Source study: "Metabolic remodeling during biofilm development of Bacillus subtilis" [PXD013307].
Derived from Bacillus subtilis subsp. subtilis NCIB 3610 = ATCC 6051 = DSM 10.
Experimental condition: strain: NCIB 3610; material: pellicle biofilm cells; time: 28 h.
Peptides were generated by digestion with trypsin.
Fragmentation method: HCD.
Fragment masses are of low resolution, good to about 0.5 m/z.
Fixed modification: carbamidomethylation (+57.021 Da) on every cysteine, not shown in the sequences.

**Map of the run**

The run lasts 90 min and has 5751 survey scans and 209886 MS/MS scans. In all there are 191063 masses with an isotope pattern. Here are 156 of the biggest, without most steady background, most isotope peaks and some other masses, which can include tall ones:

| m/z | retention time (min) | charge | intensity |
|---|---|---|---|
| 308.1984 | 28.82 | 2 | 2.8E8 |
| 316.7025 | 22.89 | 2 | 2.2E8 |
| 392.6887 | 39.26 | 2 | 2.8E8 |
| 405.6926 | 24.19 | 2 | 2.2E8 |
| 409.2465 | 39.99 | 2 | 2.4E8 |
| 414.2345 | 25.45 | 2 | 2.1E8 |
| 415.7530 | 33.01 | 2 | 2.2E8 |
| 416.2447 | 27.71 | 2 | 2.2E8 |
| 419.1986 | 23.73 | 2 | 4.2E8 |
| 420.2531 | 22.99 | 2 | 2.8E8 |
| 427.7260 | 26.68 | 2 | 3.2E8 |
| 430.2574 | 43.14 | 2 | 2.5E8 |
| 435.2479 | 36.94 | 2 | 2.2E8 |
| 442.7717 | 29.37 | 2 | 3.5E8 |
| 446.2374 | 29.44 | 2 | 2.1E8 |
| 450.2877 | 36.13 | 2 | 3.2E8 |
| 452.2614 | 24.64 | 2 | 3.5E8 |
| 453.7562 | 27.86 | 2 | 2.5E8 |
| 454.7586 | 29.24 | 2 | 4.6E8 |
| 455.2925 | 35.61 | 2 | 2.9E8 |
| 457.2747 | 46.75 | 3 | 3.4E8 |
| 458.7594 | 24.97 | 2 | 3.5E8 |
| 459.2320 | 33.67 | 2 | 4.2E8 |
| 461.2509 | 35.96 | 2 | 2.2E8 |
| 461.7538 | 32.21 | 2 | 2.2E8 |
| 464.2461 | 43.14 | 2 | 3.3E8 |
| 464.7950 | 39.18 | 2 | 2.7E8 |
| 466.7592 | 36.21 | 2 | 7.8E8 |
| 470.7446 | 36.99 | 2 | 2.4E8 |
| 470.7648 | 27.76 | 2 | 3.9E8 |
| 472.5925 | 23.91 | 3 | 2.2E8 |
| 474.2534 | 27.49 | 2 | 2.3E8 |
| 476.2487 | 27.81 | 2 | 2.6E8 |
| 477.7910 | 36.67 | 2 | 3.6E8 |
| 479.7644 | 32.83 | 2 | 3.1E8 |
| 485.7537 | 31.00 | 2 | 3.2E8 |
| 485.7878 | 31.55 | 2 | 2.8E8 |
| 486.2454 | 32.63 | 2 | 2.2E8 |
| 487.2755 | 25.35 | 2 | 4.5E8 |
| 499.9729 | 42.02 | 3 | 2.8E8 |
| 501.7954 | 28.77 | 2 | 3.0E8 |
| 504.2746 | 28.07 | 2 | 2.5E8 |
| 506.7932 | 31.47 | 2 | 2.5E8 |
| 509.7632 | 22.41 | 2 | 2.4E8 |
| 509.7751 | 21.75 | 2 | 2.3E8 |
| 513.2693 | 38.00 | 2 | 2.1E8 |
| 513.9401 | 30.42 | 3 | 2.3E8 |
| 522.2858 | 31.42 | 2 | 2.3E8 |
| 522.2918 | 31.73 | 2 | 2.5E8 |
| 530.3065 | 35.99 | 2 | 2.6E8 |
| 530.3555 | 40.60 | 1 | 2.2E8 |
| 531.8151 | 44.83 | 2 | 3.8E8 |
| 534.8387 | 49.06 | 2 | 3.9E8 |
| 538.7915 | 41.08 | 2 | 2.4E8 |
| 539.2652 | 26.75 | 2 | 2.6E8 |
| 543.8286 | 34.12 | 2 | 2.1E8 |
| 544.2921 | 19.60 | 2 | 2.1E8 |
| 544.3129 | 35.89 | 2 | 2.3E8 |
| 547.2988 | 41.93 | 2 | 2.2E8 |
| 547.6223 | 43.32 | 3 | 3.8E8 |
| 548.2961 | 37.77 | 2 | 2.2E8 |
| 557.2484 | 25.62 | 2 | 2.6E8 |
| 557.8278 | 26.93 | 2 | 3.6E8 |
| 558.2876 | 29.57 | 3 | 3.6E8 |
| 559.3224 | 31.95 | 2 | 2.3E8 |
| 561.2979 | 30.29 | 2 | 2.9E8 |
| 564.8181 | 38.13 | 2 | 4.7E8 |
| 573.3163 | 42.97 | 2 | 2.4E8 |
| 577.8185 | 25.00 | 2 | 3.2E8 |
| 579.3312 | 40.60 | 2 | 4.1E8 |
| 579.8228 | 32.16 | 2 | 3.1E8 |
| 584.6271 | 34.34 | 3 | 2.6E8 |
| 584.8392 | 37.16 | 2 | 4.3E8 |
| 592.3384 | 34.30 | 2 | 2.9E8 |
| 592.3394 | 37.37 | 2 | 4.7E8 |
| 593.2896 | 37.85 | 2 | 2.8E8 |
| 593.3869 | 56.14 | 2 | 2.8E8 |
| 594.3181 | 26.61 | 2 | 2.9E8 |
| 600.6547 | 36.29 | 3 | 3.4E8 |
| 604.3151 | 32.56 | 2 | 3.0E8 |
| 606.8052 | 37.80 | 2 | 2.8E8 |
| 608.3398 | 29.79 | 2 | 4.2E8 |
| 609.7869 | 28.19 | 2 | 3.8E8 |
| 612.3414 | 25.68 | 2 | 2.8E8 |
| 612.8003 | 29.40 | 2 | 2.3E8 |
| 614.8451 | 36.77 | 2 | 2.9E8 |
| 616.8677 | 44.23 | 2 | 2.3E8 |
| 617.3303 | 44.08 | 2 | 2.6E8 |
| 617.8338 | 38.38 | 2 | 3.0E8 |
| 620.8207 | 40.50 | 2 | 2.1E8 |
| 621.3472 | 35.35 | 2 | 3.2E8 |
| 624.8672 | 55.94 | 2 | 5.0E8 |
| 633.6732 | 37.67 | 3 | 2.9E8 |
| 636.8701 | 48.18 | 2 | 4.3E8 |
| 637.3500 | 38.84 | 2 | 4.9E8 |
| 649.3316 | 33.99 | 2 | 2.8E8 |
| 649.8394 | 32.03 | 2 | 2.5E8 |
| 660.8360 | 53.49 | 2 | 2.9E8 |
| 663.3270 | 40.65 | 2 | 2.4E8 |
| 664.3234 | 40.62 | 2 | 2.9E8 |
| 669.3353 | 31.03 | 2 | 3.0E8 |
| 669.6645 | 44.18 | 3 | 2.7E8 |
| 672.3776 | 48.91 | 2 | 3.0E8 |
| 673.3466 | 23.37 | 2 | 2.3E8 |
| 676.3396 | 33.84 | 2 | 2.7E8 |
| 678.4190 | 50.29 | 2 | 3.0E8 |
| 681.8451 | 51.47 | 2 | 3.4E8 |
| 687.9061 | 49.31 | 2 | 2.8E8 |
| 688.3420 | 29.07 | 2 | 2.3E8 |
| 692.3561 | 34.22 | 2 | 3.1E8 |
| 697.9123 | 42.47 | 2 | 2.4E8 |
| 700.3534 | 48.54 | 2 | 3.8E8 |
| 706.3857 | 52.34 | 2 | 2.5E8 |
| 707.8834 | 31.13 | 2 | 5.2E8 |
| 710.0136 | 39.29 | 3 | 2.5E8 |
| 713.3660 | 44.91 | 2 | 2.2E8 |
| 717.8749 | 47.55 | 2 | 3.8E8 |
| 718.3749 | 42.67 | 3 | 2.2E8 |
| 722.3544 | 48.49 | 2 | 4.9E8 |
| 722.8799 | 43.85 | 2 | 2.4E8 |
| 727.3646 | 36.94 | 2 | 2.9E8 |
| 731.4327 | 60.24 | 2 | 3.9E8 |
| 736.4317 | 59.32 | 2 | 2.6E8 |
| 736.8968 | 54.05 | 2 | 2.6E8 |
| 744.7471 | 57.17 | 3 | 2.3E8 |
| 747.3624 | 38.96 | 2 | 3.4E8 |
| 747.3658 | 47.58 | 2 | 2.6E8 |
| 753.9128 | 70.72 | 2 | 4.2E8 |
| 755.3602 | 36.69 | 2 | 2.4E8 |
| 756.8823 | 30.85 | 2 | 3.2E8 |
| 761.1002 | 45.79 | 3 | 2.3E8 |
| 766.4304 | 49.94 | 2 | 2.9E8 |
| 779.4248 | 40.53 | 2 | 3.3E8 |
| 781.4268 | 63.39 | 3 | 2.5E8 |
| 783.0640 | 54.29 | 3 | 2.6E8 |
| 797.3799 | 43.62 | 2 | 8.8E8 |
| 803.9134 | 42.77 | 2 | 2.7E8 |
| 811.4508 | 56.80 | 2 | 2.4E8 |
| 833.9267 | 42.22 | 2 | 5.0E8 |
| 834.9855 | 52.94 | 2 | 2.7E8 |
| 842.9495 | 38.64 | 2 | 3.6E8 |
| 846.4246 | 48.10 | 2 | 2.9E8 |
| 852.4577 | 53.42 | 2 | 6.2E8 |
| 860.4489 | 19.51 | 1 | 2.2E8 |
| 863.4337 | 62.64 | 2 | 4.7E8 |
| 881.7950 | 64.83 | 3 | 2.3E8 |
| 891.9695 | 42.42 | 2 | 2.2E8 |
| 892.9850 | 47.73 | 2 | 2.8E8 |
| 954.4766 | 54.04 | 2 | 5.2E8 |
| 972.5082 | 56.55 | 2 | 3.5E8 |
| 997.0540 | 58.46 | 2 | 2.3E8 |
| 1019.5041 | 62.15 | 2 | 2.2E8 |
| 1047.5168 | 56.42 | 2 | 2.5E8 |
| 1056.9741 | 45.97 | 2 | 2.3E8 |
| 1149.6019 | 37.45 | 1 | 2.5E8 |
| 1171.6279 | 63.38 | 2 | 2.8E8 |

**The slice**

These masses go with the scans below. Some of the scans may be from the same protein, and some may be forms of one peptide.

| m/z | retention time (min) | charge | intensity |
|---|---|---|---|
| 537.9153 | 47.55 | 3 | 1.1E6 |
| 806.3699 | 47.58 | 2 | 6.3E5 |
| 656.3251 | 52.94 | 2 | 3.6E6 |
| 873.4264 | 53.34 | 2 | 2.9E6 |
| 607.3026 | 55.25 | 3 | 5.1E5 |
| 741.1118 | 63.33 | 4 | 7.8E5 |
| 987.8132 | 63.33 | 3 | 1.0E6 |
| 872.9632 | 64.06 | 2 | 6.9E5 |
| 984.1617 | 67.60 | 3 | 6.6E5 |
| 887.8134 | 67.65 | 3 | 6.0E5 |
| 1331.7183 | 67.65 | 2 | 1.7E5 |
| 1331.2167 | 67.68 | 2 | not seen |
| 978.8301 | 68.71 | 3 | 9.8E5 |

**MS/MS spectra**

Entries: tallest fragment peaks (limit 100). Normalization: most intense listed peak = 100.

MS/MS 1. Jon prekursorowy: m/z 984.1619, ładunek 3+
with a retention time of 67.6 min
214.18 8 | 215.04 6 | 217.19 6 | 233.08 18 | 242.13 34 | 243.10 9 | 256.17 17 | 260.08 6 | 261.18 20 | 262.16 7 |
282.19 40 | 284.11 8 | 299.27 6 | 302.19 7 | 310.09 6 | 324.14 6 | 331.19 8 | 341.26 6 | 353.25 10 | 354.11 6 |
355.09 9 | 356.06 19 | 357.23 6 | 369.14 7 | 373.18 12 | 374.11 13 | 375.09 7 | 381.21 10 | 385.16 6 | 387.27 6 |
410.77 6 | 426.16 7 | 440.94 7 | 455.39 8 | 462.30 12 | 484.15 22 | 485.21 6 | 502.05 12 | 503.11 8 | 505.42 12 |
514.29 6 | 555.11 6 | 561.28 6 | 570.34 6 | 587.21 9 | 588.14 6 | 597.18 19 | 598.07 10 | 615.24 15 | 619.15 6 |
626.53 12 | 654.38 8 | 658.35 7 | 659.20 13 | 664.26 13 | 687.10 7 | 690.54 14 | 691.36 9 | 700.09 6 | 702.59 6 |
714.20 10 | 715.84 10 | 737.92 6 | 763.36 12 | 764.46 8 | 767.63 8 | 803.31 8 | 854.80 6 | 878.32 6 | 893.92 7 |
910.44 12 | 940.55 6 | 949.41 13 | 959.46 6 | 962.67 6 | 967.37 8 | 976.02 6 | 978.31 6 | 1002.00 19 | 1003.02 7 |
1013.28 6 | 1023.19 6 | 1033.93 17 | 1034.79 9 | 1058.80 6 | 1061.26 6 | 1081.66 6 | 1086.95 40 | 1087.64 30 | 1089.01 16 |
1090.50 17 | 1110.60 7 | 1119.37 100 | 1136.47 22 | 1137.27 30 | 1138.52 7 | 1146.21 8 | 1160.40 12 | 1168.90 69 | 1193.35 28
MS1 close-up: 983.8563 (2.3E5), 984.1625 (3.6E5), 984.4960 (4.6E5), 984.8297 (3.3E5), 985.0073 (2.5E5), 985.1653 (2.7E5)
Peak identities: y10+ = 1137.27 | y18++ = 1033.93 | y19++ +L = 1090.50 | y20++ +G = 1119.37 | y21++ +V = 1168.90 | b2+ +EM = 261.18 | b3+ +L = 374.11 | b4+ +Q = 502.05 | b5+ +L = 615.24 | b6+ +V = 714.20 | b3-H2O+ = 356.06 | b4-H2O+ = 484.15 | b5-H2O+ = 597.18 | a2+ = 233.08 | b3-H2O+ 13C = 357.23
Shortlist: {"EMLQLVGLSEELLDRSPFELSGGQM(ox)R": "90%"}

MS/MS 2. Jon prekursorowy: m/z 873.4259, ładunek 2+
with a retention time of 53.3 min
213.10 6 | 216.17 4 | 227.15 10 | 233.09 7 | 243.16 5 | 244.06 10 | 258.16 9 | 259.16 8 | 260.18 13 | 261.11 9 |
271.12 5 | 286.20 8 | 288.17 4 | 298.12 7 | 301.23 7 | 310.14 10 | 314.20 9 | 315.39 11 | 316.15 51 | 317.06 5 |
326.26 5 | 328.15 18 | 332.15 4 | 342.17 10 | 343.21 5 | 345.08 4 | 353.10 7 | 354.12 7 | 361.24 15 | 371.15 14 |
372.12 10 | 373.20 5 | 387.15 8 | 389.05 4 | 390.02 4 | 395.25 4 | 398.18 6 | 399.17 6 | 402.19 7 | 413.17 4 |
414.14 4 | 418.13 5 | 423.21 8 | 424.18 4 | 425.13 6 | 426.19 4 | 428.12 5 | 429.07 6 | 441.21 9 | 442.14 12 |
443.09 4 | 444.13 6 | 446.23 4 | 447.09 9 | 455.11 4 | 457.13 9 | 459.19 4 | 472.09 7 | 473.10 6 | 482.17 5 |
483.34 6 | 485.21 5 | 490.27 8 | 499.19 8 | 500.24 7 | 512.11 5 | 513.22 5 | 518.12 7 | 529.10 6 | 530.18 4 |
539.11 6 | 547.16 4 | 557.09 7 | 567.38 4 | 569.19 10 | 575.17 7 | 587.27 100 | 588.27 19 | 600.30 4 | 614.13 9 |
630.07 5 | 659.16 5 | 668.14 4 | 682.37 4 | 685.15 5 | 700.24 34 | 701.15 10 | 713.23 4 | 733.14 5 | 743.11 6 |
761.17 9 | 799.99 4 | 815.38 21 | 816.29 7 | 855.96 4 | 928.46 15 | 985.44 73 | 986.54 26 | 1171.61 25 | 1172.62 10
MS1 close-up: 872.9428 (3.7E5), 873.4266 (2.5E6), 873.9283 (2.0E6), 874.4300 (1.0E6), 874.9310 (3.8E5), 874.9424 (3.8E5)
Peak identities: y2+ +IK = 260.18 | y3+ +T = 361.24 | y4+ +E = 490.27 | y5+ +P = 587.27 | y6+ +L = 700.24 | y7+ +D = 815.38 | y8+ +L = 928.46 | y9+ +G = 985.44 | y10+ +W = 1171.61 | b3+ +GEE = 316.15 | b4+ +M = 447.09 | b5+ +A = 518.12 | b6+ +G = 575.17 | b7+ +W = 761.17 | y2-NH3+ = 243.16 | y5-H2O+ = 569.19 | y6-H2O+ = 682.37 | b3-H2O+ = 298.12 | b4-H2O+ = 429.07 | b6-H2O+ = 557.09 | a6+ = 547.16 | a7+ = 733.14 | y5+ 13C = 588.27 | y6+ 13C = 701.15 | y7+ 13C = 816.29 | y9+ 13C = 986.54 | y10+ 13C = 1172.62
Shortlist: {"GEEMAGWGLDLPETIK": "99%"}

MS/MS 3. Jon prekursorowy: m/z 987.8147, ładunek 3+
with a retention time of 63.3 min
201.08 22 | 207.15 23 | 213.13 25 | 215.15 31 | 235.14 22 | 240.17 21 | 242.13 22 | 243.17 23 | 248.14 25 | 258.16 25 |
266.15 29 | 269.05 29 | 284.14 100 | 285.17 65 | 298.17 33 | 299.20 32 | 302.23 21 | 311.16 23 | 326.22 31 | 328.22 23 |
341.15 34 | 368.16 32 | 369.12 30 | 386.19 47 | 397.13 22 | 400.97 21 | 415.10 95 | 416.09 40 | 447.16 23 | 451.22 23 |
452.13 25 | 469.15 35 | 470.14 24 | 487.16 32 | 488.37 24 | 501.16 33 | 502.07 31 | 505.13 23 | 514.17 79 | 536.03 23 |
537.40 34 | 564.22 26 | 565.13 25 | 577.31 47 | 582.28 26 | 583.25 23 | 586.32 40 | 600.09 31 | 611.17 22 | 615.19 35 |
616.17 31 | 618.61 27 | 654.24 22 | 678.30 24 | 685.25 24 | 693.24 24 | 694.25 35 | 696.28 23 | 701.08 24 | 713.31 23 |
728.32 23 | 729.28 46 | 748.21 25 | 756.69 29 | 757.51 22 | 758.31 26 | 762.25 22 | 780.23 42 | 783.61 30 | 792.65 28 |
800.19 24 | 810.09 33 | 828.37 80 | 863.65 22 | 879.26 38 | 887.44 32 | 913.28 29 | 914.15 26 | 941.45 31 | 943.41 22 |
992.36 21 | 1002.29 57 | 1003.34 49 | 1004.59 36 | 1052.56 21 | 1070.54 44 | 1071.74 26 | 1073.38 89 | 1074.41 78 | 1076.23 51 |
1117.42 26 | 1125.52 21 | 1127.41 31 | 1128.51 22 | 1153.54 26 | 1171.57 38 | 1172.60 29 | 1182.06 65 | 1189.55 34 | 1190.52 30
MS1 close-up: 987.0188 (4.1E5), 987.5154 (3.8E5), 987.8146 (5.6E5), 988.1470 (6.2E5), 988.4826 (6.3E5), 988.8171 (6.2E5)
Peak identities: y2+ +HK = 284.14 | y3+ +M = 415.10 | y4+ +V = 514.17 | y6+ +MI = 758.31 | y7+ +E = 887.44 | y8+ +D = 1002.29 | y9+ +A = 1073.38 | b4+ = 386.19 | b5+ +T = 487.16 | b6+ +I = 600.09 | b7+ +L = 713.31 | b14++ = 756.69 | b15++ +A = 792.65 | b16++ +A = 828.37 | b17++ +A = 863.65 | y2-H2O+ = 266.15 | y3-H2O+ = 397.13 | b6-H2O+ = 582.28 | b7-NH3+ = 696.28 | b9+ or y16++ = 913.28
Shortlist: {"GNLTTILVTHSMEDAAAYADEMIVMHK": "99%"}

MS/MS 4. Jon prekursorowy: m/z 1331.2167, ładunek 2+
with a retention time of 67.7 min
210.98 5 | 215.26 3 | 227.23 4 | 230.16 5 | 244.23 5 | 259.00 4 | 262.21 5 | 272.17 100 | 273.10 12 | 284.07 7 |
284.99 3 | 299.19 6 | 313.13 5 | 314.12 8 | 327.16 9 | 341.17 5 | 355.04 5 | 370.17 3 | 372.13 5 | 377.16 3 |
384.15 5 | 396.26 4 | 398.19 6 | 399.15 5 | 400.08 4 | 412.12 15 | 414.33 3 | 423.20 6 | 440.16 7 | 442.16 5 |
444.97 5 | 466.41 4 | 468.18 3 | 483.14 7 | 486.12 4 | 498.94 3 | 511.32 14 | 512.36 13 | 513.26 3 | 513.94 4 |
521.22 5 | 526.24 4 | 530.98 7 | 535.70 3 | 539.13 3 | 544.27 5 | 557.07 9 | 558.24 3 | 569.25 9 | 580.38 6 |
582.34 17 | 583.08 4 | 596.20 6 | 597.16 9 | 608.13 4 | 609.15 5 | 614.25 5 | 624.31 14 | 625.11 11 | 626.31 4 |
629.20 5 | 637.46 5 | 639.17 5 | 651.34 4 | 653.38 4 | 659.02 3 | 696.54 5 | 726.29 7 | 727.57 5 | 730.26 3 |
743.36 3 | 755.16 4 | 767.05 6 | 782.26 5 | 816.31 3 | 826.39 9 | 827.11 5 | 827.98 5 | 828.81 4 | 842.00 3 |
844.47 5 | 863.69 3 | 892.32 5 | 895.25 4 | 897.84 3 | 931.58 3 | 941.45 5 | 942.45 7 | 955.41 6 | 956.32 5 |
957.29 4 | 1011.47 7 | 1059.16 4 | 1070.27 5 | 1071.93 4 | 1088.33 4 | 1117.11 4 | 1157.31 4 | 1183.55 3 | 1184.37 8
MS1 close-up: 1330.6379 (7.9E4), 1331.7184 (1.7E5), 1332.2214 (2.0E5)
Peak identities: y2+ +PR = 272.17 | y5+ +GLD = 557.07 | y9+ = 955.41 | y11+ +LD = 1183.55 | b3+ +VAI = 284.07 | b5+ +AG = 412.12 | b6+ +V = 511.32 | b7+ +L = 624.31 | b10+ +AMD = 941.45 | a4+ = 327.16 | a5+ = 384.15 | y8+ or b9+ = 826.39 | y5+ 13C = 558.24 | y9+ 13C = 956.32
Shortlist: {"VAIAGVLAMDPEVLVLDEPTAGLDPR": "90%"}

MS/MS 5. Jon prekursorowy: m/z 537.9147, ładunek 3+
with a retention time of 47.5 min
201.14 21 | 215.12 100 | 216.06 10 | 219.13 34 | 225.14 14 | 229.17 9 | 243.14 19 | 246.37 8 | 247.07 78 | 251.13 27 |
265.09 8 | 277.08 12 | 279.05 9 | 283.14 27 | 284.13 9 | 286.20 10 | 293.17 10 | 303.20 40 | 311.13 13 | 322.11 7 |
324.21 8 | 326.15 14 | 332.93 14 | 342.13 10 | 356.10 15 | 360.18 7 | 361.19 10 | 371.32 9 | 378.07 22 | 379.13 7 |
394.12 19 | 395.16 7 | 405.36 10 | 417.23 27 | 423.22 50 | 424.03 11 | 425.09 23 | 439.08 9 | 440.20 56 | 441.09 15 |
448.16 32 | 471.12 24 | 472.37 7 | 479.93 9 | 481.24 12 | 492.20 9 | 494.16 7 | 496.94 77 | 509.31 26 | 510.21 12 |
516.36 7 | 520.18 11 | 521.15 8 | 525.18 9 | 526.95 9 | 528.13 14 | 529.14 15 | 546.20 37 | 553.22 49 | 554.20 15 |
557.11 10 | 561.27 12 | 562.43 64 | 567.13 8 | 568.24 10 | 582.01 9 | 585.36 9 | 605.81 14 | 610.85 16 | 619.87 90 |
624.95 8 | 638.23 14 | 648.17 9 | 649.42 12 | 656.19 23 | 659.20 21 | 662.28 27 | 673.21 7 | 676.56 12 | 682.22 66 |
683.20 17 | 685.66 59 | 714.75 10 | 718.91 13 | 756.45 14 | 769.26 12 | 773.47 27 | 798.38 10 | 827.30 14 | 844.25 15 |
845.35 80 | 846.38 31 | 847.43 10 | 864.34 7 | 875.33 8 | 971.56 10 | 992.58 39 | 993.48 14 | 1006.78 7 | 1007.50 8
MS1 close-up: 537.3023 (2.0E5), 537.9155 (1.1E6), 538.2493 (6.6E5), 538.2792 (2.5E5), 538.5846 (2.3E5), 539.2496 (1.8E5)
Peak identities: y2+ +QR = 303.20 | y3+ +H = 440.20 | y4+ +L = 553.22 | y5+ +E = 682.22 | y6+ +Y = 845.35 | y6++ = 423.22 | y7+ +F = 992.58 | y7++ = 496.94 | y8++ +M = 562.43 | y9++ +D = 619.87 | y10++ +M = 685.66 | b2+ +EI = 243.14 | b3-H2O+ = 356.10 | b4-H2O+ = 471.12 | a2+ = 215.12 | y3+ 13C = 441.09 | y4+ 13C = 554.20 | y5+ 13C = 683.20 | y6+ 13C = 846.38 | y7+ 13C = 993.48
Shortlist: {"EIMDMFYELHQR": "99%"}

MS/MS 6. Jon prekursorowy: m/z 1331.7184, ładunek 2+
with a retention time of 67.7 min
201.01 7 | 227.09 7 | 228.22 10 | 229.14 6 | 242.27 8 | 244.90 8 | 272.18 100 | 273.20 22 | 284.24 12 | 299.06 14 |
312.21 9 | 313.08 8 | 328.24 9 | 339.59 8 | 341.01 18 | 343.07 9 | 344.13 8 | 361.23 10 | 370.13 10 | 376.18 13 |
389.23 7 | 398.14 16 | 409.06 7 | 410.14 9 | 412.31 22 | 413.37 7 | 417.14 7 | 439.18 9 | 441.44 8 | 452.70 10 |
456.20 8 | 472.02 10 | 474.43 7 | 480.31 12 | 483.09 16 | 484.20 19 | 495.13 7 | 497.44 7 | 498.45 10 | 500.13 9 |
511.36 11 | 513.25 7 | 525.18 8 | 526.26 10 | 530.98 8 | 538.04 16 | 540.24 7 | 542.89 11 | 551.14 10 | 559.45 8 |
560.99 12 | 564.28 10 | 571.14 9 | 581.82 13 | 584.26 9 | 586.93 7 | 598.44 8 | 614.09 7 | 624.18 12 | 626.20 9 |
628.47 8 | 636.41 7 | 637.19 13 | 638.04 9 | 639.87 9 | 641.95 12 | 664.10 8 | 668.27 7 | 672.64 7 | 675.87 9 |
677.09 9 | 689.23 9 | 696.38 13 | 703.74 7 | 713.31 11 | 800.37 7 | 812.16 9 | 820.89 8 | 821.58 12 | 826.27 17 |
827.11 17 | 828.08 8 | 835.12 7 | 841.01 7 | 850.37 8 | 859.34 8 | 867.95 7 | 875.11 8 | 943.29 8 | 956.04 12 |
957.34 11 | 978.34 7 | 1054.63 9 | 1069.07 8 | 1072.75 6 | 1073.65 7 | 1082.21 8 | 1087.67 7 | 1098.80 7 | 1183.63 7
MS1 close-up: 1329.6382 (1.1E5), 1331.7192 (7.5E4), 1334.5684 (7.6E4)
Peak identities: y2+ +PR = 272.18 | y6+ = 628.47 | y11+ = 1183.63 | b3+ +VAI = 284.24 | b5+ +AG = 412.31 | b6+ +V = 511.36 | y3-NH3+ = 370.13 | y5-NH3+ = 540.24 | b5+ 13C = 413.37
Shortlist: {"VAIAGVLAMDPEVLVLDEPTAGLDPR isolated at M+1": "70%", "other": "30%"}

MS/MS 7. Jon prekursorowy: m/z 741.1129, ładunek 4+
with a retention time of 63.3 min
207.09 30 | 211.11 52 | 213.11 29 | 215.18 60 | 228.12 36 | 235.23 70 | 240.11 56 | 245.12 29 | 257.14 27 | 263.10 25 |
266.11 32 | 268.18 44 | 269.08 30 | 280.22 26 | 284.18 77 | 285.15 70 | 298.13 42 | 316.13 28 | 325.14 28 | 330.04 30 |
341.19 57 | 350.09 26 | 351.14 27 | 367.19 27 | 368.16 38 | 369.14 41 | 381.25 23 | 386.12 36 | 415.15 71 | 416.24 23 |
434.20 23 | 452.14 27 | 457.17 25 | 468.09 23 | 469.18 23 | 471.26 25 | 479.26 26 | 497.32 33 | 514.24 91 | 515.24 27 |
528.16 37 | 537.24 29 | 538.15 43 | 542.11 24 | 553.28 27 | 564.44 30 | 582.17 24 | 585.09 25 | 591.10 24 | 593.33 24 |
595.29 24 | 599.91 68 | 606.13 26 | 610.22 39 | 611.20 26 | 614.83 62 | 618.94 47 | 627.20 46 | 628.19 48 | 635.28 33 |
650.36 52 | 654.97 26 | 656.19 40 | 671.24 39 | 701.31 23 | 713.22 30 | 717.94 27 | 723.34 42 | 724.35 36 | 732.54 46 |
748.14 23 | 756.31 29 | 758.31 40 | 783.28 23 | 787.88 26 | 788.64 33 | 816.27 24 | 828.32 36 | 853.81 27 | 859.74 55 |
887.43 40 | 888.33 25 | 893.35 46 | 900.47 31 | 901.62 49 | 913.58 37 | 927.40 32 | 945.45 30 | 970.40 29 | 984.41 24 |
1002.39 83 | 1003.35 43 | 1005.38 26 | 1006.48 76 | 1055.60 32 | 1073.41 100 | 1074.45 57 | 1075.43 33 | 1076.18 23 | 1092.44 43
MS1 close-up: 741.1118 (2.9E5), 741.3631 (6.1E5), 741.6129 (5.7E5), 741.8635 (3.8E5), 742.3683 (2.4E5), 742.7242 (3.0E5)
The same neutral mass as scan 3, in a different charge state and at about the same time. Shared peaks include that scan's b16++, y2+, y3+, y4+, y6+, y7+, y8+ and y9+.
Peak identities: y2+ +HK = 284.18 | y3+ +M = 415.15 | y4+ +V = 514.24 | y5+ +I = 627.20 | y6+ +M = 758.31 | y7+ +E = 887.43 | y8+ +D = 1002.39 | y9+ +A = 1073.41 | y9++ = 537.24 | b4+ = 386.12 | b16++ = 828.32 | y2-H2O+ = 266.11 | y8-H2O+ = 984.41 | b5-H2O+ = 469.18 | a3+ = 257.14 | y14++ or b15-H2O++ = 783.28 | y3+ 13C = 416.24 | y4+ 13C = 515.24 | y7+ 13C = 888.33 | y8+ 13C = 1003.35 | y9+ 13C = 1074.45
Shortlist: {"GNLTTILVTHSMEDAAAYADEMIVMHK": "99%"}

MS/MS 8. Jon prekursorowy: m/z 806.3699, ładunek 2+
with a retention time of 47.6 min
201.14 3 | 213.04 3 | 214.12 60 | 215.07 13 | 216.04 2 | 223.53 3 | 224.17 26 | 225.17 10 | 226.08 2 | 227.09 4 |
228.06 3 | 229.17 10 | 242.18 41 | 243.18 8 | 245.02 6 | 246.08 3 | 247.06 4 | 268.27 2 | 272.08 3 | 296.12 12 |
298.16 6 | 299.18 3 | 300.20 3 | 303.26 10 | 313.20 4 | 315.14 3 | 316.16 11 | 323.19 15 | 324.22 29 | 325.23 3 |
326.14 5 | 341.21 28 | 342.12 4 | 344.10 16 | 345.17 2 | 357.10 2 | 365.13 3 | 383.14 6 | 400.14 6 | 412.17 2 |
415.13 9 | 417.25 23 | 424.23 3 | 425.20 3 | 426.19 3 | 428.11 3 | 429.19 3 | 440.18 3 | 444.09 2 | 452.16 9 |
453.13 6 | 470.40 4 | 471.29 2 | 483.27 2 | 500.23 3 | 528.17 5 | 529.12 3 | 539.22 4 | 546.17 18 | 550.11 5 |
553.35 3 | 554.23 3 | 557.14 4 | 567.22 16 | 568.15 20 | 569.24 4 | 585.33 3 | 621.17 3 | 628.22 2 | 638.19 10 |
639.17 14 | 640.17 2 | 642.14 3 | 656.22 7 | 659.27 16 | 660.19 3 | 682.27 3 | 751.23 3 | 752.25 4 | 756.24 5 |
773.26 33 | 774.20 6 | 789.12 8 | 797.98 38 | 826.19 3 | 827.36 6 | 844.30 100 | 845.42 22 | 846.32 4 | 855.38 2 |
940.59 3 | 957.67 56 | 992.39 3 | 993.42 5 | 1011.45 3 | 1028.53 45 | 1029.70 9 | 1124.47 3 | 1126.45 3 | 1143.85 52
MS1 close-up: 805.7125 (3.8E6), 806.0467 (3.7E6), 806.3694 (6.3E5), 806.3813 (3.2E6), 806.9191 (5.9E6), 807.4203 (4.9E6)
The same neutral mass as scan 5, at another charge and at about the same time. Recurring here: scan 5's y2+, y3+, y4+ and y5+.
Peak identities: y2+ +QR = 303.26 | y3+ +H = 440.18 | y4+ +L = 553.35 | y5+ +E = 682.27 | y6-H2O+ = 827.36
Shortlist: {"EIMDMFYELHQR": "90%"}

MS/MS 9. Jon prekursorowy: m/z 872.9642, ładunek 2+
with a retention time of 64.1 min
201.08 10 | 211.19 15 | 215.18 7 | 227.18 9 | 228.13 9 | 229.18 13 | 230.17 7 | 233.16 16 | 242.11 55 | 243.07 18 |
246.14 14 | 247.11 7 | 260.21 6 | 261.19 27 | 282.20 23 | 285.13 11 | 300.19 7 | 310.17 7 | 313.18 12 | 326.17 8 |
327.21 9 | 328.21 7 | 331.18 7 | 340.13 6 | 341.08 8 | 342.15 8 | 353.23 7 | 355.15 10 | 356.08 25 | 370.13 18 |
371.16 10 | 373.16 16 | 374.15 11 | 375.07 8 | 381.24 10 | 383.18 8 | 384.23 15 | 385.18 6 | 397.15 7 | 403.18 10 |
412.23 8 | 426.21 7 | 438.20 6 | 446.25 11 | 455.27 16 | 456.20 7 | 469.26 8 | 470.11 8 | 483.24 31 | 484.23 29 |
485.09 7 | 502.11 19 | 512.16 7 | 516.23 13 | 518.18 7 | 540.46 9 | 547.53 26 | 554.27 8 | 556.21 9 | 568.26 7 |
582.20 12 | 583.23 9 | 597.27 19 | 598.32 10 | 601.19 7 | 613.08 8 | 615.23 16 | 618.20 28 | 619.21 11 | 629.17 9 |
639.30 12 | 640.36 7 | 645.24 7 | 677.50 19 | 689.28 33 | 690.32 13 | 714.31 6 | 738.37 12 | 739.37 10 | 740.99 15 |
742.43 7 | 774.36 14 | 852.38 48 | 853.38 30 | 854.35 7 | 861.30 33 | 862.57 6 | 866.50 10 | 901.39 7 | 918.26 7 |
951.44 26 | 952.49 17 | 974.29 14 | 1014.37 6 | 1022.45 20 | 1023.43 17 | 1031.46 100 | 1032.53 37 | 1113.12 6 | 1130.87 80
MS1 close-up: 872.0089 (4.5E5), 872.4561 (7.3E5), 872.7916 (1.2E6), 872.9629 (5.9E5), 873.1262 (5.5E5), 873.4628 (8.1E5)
Against scan 1, this peptide measures about 1205.55 Da lighter. Recurring here: that scan's b2+, b4+, b5+ and b6+.
Peak identities: y3+ +LDR = 403.18 | y4+ +L = 516.23 | y5+ +E = 645.24 | y6+ +E = 774.36 | y7+ +S = 861.30 | y8+ +L = 974.29 | y9+ +G = 1031.46 | y10+ +V = 1130.87 | b2+ +EM = 261.19 | b4+ +LQ = 502.11 | b5+ +L = 615.23 | b6+ +V = 714.31 | y9-NH3+ = 1014.37 | b3-H2O+ = 356.08 | b5-H2O+ = 597.27 | b8-H2O+ = 866.50 | a2+ = 233.16 | y9+ 13C = 1032.53
Shortlist: {"EMLQLVGLSEELLDR": "99%"}

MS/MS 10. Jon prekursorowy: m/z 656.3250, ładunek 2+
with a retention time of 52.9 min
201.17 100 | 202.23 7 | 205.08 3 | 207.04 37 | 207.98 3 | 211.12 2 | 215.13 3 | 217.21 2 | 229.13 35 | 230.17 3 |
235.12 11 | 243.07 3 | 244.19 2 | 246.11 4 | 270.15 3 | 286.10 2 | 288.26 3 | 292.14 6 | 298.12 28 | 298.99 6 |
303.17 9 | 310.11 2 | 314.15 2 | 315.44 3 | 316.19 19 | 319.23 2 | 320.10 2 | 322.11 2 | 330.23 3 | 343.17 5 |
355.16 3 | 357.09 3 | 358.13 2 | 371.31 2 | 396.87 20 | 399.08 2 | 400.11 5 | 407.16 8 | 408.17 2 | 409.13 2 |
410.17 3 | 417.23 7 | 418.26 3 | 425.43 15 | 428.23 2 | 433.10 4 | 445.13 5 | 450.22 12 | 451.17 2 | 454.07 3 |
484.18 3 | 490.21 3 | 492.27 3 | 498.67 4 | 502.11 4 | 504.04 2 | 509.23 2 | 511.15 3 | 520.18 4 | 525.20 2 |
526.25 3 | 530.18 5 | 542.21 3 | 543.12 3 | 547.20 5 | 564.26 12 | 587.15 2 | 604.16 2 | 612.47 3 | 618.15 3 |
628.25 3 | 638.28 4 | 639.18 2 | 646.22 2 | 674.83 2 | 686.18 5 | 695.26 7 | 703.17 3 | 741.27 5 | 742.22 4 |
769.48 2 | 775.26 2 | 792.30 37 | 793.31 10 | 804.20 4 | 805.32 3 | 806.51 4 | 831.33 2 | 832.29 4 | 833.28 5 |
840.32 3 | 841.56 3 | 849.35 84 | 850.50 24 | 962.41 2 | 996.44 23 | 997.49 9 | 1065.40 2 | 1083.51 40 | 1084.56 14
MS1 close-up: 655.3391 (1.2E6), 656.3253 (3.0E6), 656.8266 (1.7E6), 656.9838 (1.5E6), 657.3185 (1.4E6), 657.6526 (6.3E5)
Peak identities: y2+ +VK = 246.11 | y3+ +G = 303.17 | y4+ +F = 450.22 | y5+ +N = 564.26 | y6+ +M = 695.26 | y7+ +P = 792.30 | y7++ = 396.87 | y8+ +G = 849.35 | y8++ = 425.43 | y9+ +F = 996.44 | y10+ +S = 1083.51 | b2+ +DI = 229.13 | b3+ +S = 316.19 | b5+ +FG = 520.18 | y3-NH3+ = 286.10 | y5-NH3+ = 547.20 | b2-H2O+ = 211.12 | b3-H2O+ = 298.12 | b4-H2O+ = 445.13 | b5-H2O+ = 502.11 | a2+ = 201.17 | a5+ = 492.27 | y4+ 13C = 451.17 | y7+ 13C = 793.31 | y8+ 13C = 850.50 | y9+ 13C = 997.49 | y10+ 13C = 1084.56
Shortlist: {"DISFGPMNFGVK": "99%"}

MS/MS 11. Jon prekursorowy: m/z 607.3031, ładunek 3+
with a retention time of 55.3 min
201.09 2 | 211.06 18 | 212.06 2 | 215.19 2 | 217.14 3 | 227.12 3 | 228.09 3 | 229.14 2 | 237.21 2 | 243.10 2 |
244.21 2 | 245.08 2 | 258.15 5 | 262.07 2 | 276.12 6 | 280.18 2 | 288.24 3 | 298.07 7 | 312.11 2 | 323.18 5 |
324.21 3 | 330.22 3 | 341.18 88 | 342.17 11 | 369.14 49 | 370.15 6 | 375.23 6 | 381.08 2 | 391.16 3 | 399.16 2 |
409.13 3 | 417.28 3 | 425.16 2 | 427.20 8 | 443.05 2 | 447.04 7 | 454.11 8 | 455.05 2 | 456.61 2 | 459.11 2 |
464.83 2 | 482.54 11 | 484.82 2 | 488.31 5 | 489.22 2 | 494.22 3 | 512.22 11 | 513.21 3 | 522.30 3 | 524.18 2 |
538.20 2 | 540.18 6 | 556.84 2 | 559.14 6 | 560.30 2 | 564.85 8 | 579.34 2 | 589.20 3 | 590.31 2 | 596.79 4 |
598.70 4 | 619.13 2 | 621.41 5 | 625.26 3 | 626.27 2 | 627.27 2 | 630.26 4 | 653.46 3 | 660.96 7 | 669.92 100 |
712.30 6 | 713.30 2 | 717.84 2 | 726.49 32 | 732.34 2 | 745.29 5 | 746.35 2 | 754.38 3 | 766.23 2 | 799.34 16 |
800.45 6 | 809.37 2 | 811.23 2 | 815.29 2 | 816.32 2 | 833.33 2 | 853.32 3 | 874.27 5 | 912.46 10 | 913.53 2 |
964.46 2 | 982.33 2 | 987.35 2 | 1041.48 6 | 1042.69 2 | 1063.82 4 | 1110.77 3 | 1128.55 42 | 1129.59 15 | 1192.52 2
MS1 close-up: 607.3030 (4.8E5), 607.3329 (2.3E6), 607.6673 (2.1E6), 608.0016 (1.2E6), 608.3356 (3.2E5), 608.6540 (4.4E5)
Peak identities: y2+ +IR = 288.24 | y3+ +E = 417.28 | y6+ +AAA = 630.26 | y7+ +D = 745.29 | y9++ +IE = 494.22 | b3+ +FNE = 391.16 | y7+ 13C = 746.35
Shortlist: {"FNEPMLTIEDAAAEIR": "90%"}

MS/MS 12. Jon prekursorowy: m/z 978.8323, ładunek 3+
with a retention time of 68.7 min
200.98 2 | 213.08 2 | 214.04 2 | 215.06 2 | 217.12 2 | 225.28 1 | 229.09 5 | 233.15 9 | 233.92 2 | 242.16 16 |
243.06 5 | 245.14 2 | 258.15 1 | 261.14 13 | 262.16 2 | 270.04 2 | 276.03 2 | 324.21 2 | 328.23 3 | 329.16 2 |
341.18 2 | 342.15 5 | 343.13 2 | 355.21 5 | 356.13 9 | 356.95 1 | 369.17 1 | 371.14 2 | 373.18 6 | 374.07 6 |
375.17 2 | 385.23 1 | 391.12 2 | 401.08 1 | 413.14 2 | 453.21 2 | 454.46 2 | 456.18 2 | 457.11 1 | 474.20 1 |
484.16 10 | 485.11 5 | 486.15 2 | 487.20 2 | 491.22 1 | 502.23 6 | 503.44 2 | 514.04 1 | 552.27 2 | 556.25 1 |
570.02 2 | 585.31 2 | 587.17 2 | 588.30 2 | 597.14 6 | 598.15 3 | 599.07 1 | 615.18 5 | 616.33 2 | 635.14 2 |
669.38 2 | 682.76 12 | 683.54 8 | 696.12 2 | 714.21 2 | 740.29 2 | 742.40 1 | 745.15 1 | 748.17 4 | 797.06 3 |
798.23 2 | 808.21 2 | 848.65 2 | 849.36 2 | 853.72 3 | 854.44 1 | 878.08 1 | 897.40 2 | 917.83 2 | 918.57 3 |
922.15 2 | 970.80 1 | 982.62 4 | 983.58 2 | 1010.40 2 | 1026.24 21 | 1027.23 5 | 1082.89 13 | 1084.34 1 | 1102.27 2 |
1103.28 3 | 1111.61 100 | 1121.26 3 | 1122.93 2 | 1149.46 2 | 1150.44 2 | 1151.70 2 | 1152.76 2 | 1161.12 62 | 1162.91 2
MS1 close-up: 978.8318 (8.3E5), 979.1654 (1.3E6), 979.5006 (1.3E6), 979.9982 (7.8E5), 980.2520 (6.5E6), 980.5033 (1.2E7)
Compared with scan 1, this peptide measures about 15.99 Da lighter. The peaks in common include scan 1's b2+, b4+, b5+ and b6+. Shifted by that mass, divided by the ion's charge: scan 1's y18++ to 1026.24, y19++ to 1082.89.
Peak identities: y7+ = 748.17 | y12++ = 682.76 | y14++ +LD = 797.06 | y16++ +EL = 917.83 | y17++ +E = 982.62 | y18++ +S = 1026.24 | y19++ +L = 1082.89 | b2+ +EM = 261.14 | b4+ +LQ = 502.23 | b5+ +L = 615.18 | b6+ +V = 714.21 | b3-H2O+ = 356.13 | b4-H2O+ = 484.16 | b5-H2O+ = 597.14 | a2+ = 233.15 | b3-H2O+ 13C = 356.95 | b5+ 13C = 616.33
Shortlist: {"EMLQLVGLSEELLDRSPFELSGGQMR": "99%"}

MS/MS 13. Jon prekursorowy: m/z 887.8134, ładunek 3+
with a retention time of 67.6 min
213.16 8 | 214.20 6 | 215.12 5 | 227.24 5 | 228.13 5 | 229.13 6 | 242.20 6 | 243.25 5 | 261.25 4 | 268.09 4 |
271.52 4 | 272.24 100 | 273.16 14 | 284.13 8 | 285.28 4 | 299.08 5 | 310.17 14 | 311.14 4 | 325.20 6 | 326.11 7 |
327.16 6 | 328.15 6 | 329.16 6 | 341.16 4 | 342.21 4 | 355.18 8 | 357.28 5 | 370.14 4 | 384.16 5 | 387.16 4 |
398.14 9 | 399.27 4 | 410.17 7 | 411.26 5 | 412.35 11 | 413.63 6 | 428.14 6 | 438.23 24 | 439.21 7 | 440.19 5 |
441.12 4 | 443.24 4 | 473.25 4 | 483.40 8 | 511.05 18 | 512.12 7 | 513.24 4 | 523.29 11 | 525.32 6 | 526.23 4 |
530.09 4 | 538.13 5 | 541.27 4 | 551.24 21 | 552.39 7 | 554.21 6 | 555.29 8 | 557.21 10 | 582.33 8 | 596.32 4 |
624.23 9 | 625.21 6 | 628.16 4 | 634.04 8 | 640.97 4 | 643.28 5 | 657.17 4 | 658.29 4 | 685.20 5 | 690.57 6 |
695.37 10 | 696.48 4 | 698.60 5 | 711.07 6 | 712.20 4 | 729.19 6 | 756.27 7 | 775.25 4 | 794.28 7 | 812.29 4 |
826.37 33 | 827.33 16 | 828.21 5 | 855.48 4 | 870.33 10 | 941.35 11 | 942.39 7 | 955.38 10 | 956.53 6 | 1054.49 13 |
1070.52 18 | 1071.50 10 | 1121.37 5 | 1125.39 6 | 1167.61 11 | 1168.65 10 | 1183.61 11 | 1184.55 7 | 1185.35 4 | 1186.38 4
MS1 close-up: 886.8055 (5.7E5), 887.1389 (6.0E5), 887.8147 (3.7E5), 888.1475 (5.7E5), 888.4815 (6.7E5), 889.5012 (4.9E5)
The same neutral mass as scan 4, at another charge and at about the same time. Recurring here: scan 4's b3+, b5+, b7+, b10+, y2+, y5+, y9+ and y11+.
Peak identities: y2+ +PR = 272.24 | y3+ +D = 387.16 | y5+ +GL = 557.21 | y9+ = 955.38 | y10+ +D = 1070.52 | y11+ +L = 1183.61 | b3+ +VAI = 284.13 | b4+ +A = 355.18 | b5+ +G = 412.35 | b7+ +VL = 624.23 | b8+ +A = 695.37 | b10+ +MD = 941.35 | b12+ +PE = 1167.61 | y8+ or b9+ = 826.37 | b8+ 13C = 696.48 | b10+ 13C = 942.39 | y9+ 13C = 956.53 | y10+ 13C = 1071.50 | b12+ 13C = 1168.65 | y11+ 13C = 1184.55
Shortlist: {"VAIAGVLAMDPEVLVLDEPTAGLDPR": "99%"}

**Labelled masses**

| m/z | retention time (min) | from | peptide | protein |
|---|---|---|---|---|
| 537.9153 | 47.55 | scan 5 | EIMDMFYELHQR | ecfAB |
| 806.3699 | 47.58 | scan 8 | EIMDMFYELHQR | ecfAB |
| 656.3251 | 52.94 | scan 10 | DISFGPMNFGVK | ecfAB |
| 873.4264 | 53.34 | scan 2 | GEEMAGWGLDLPETIK | ecfAB |
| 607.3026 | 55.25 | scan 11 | FNEPMLTIEDAAAEIR | ecfAB |
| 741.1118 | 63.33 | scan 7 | GNLTTILVTHSMEDAAAYADEMIVMHK | ecfAB |
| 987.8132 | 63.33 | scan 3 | GNLTTILVTHSMEDAAAYADEMIVMHK | ecfAB |
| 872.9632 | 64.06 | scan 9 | EMLQLVGLSEELLDR | ecfAB |
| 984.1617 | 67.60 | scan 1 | EMLQLVGLSEELLDRSPFELSGGQM(ox)R | ecfAB |
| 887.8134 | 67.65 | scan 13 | VAIAGVLAMDPEVLVLDEPTAGLDPR | ecfAB |
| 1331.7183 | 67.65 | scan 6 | VAIAGVLAMDPEVLVLDEPTAGLDPR isolated at M+1 (uncertain) | ecfAB, if the peptide is right |
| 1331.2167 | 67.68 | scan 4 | VAIAGVLAMDPEVLVLDEPTAGLDPR | ecfAB |
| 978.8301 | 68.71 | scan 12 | EMLQLVGLSEELLDRSPFELSGGQMR | ecfAB |

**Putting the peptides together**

- Scans 1, 2, 3, 4, 5, 7, 8, 9, 10, 11, 12 and 13: 8 peptides of Energy-coupling factor transporter ATP-binding protein EcfA2 (ecfAB, P70970). These scans cover residues 93-104, 114-139, 141-166, 170-208, 224-239 and 252-267 of its 276 residues. Scan 6 may belong here too.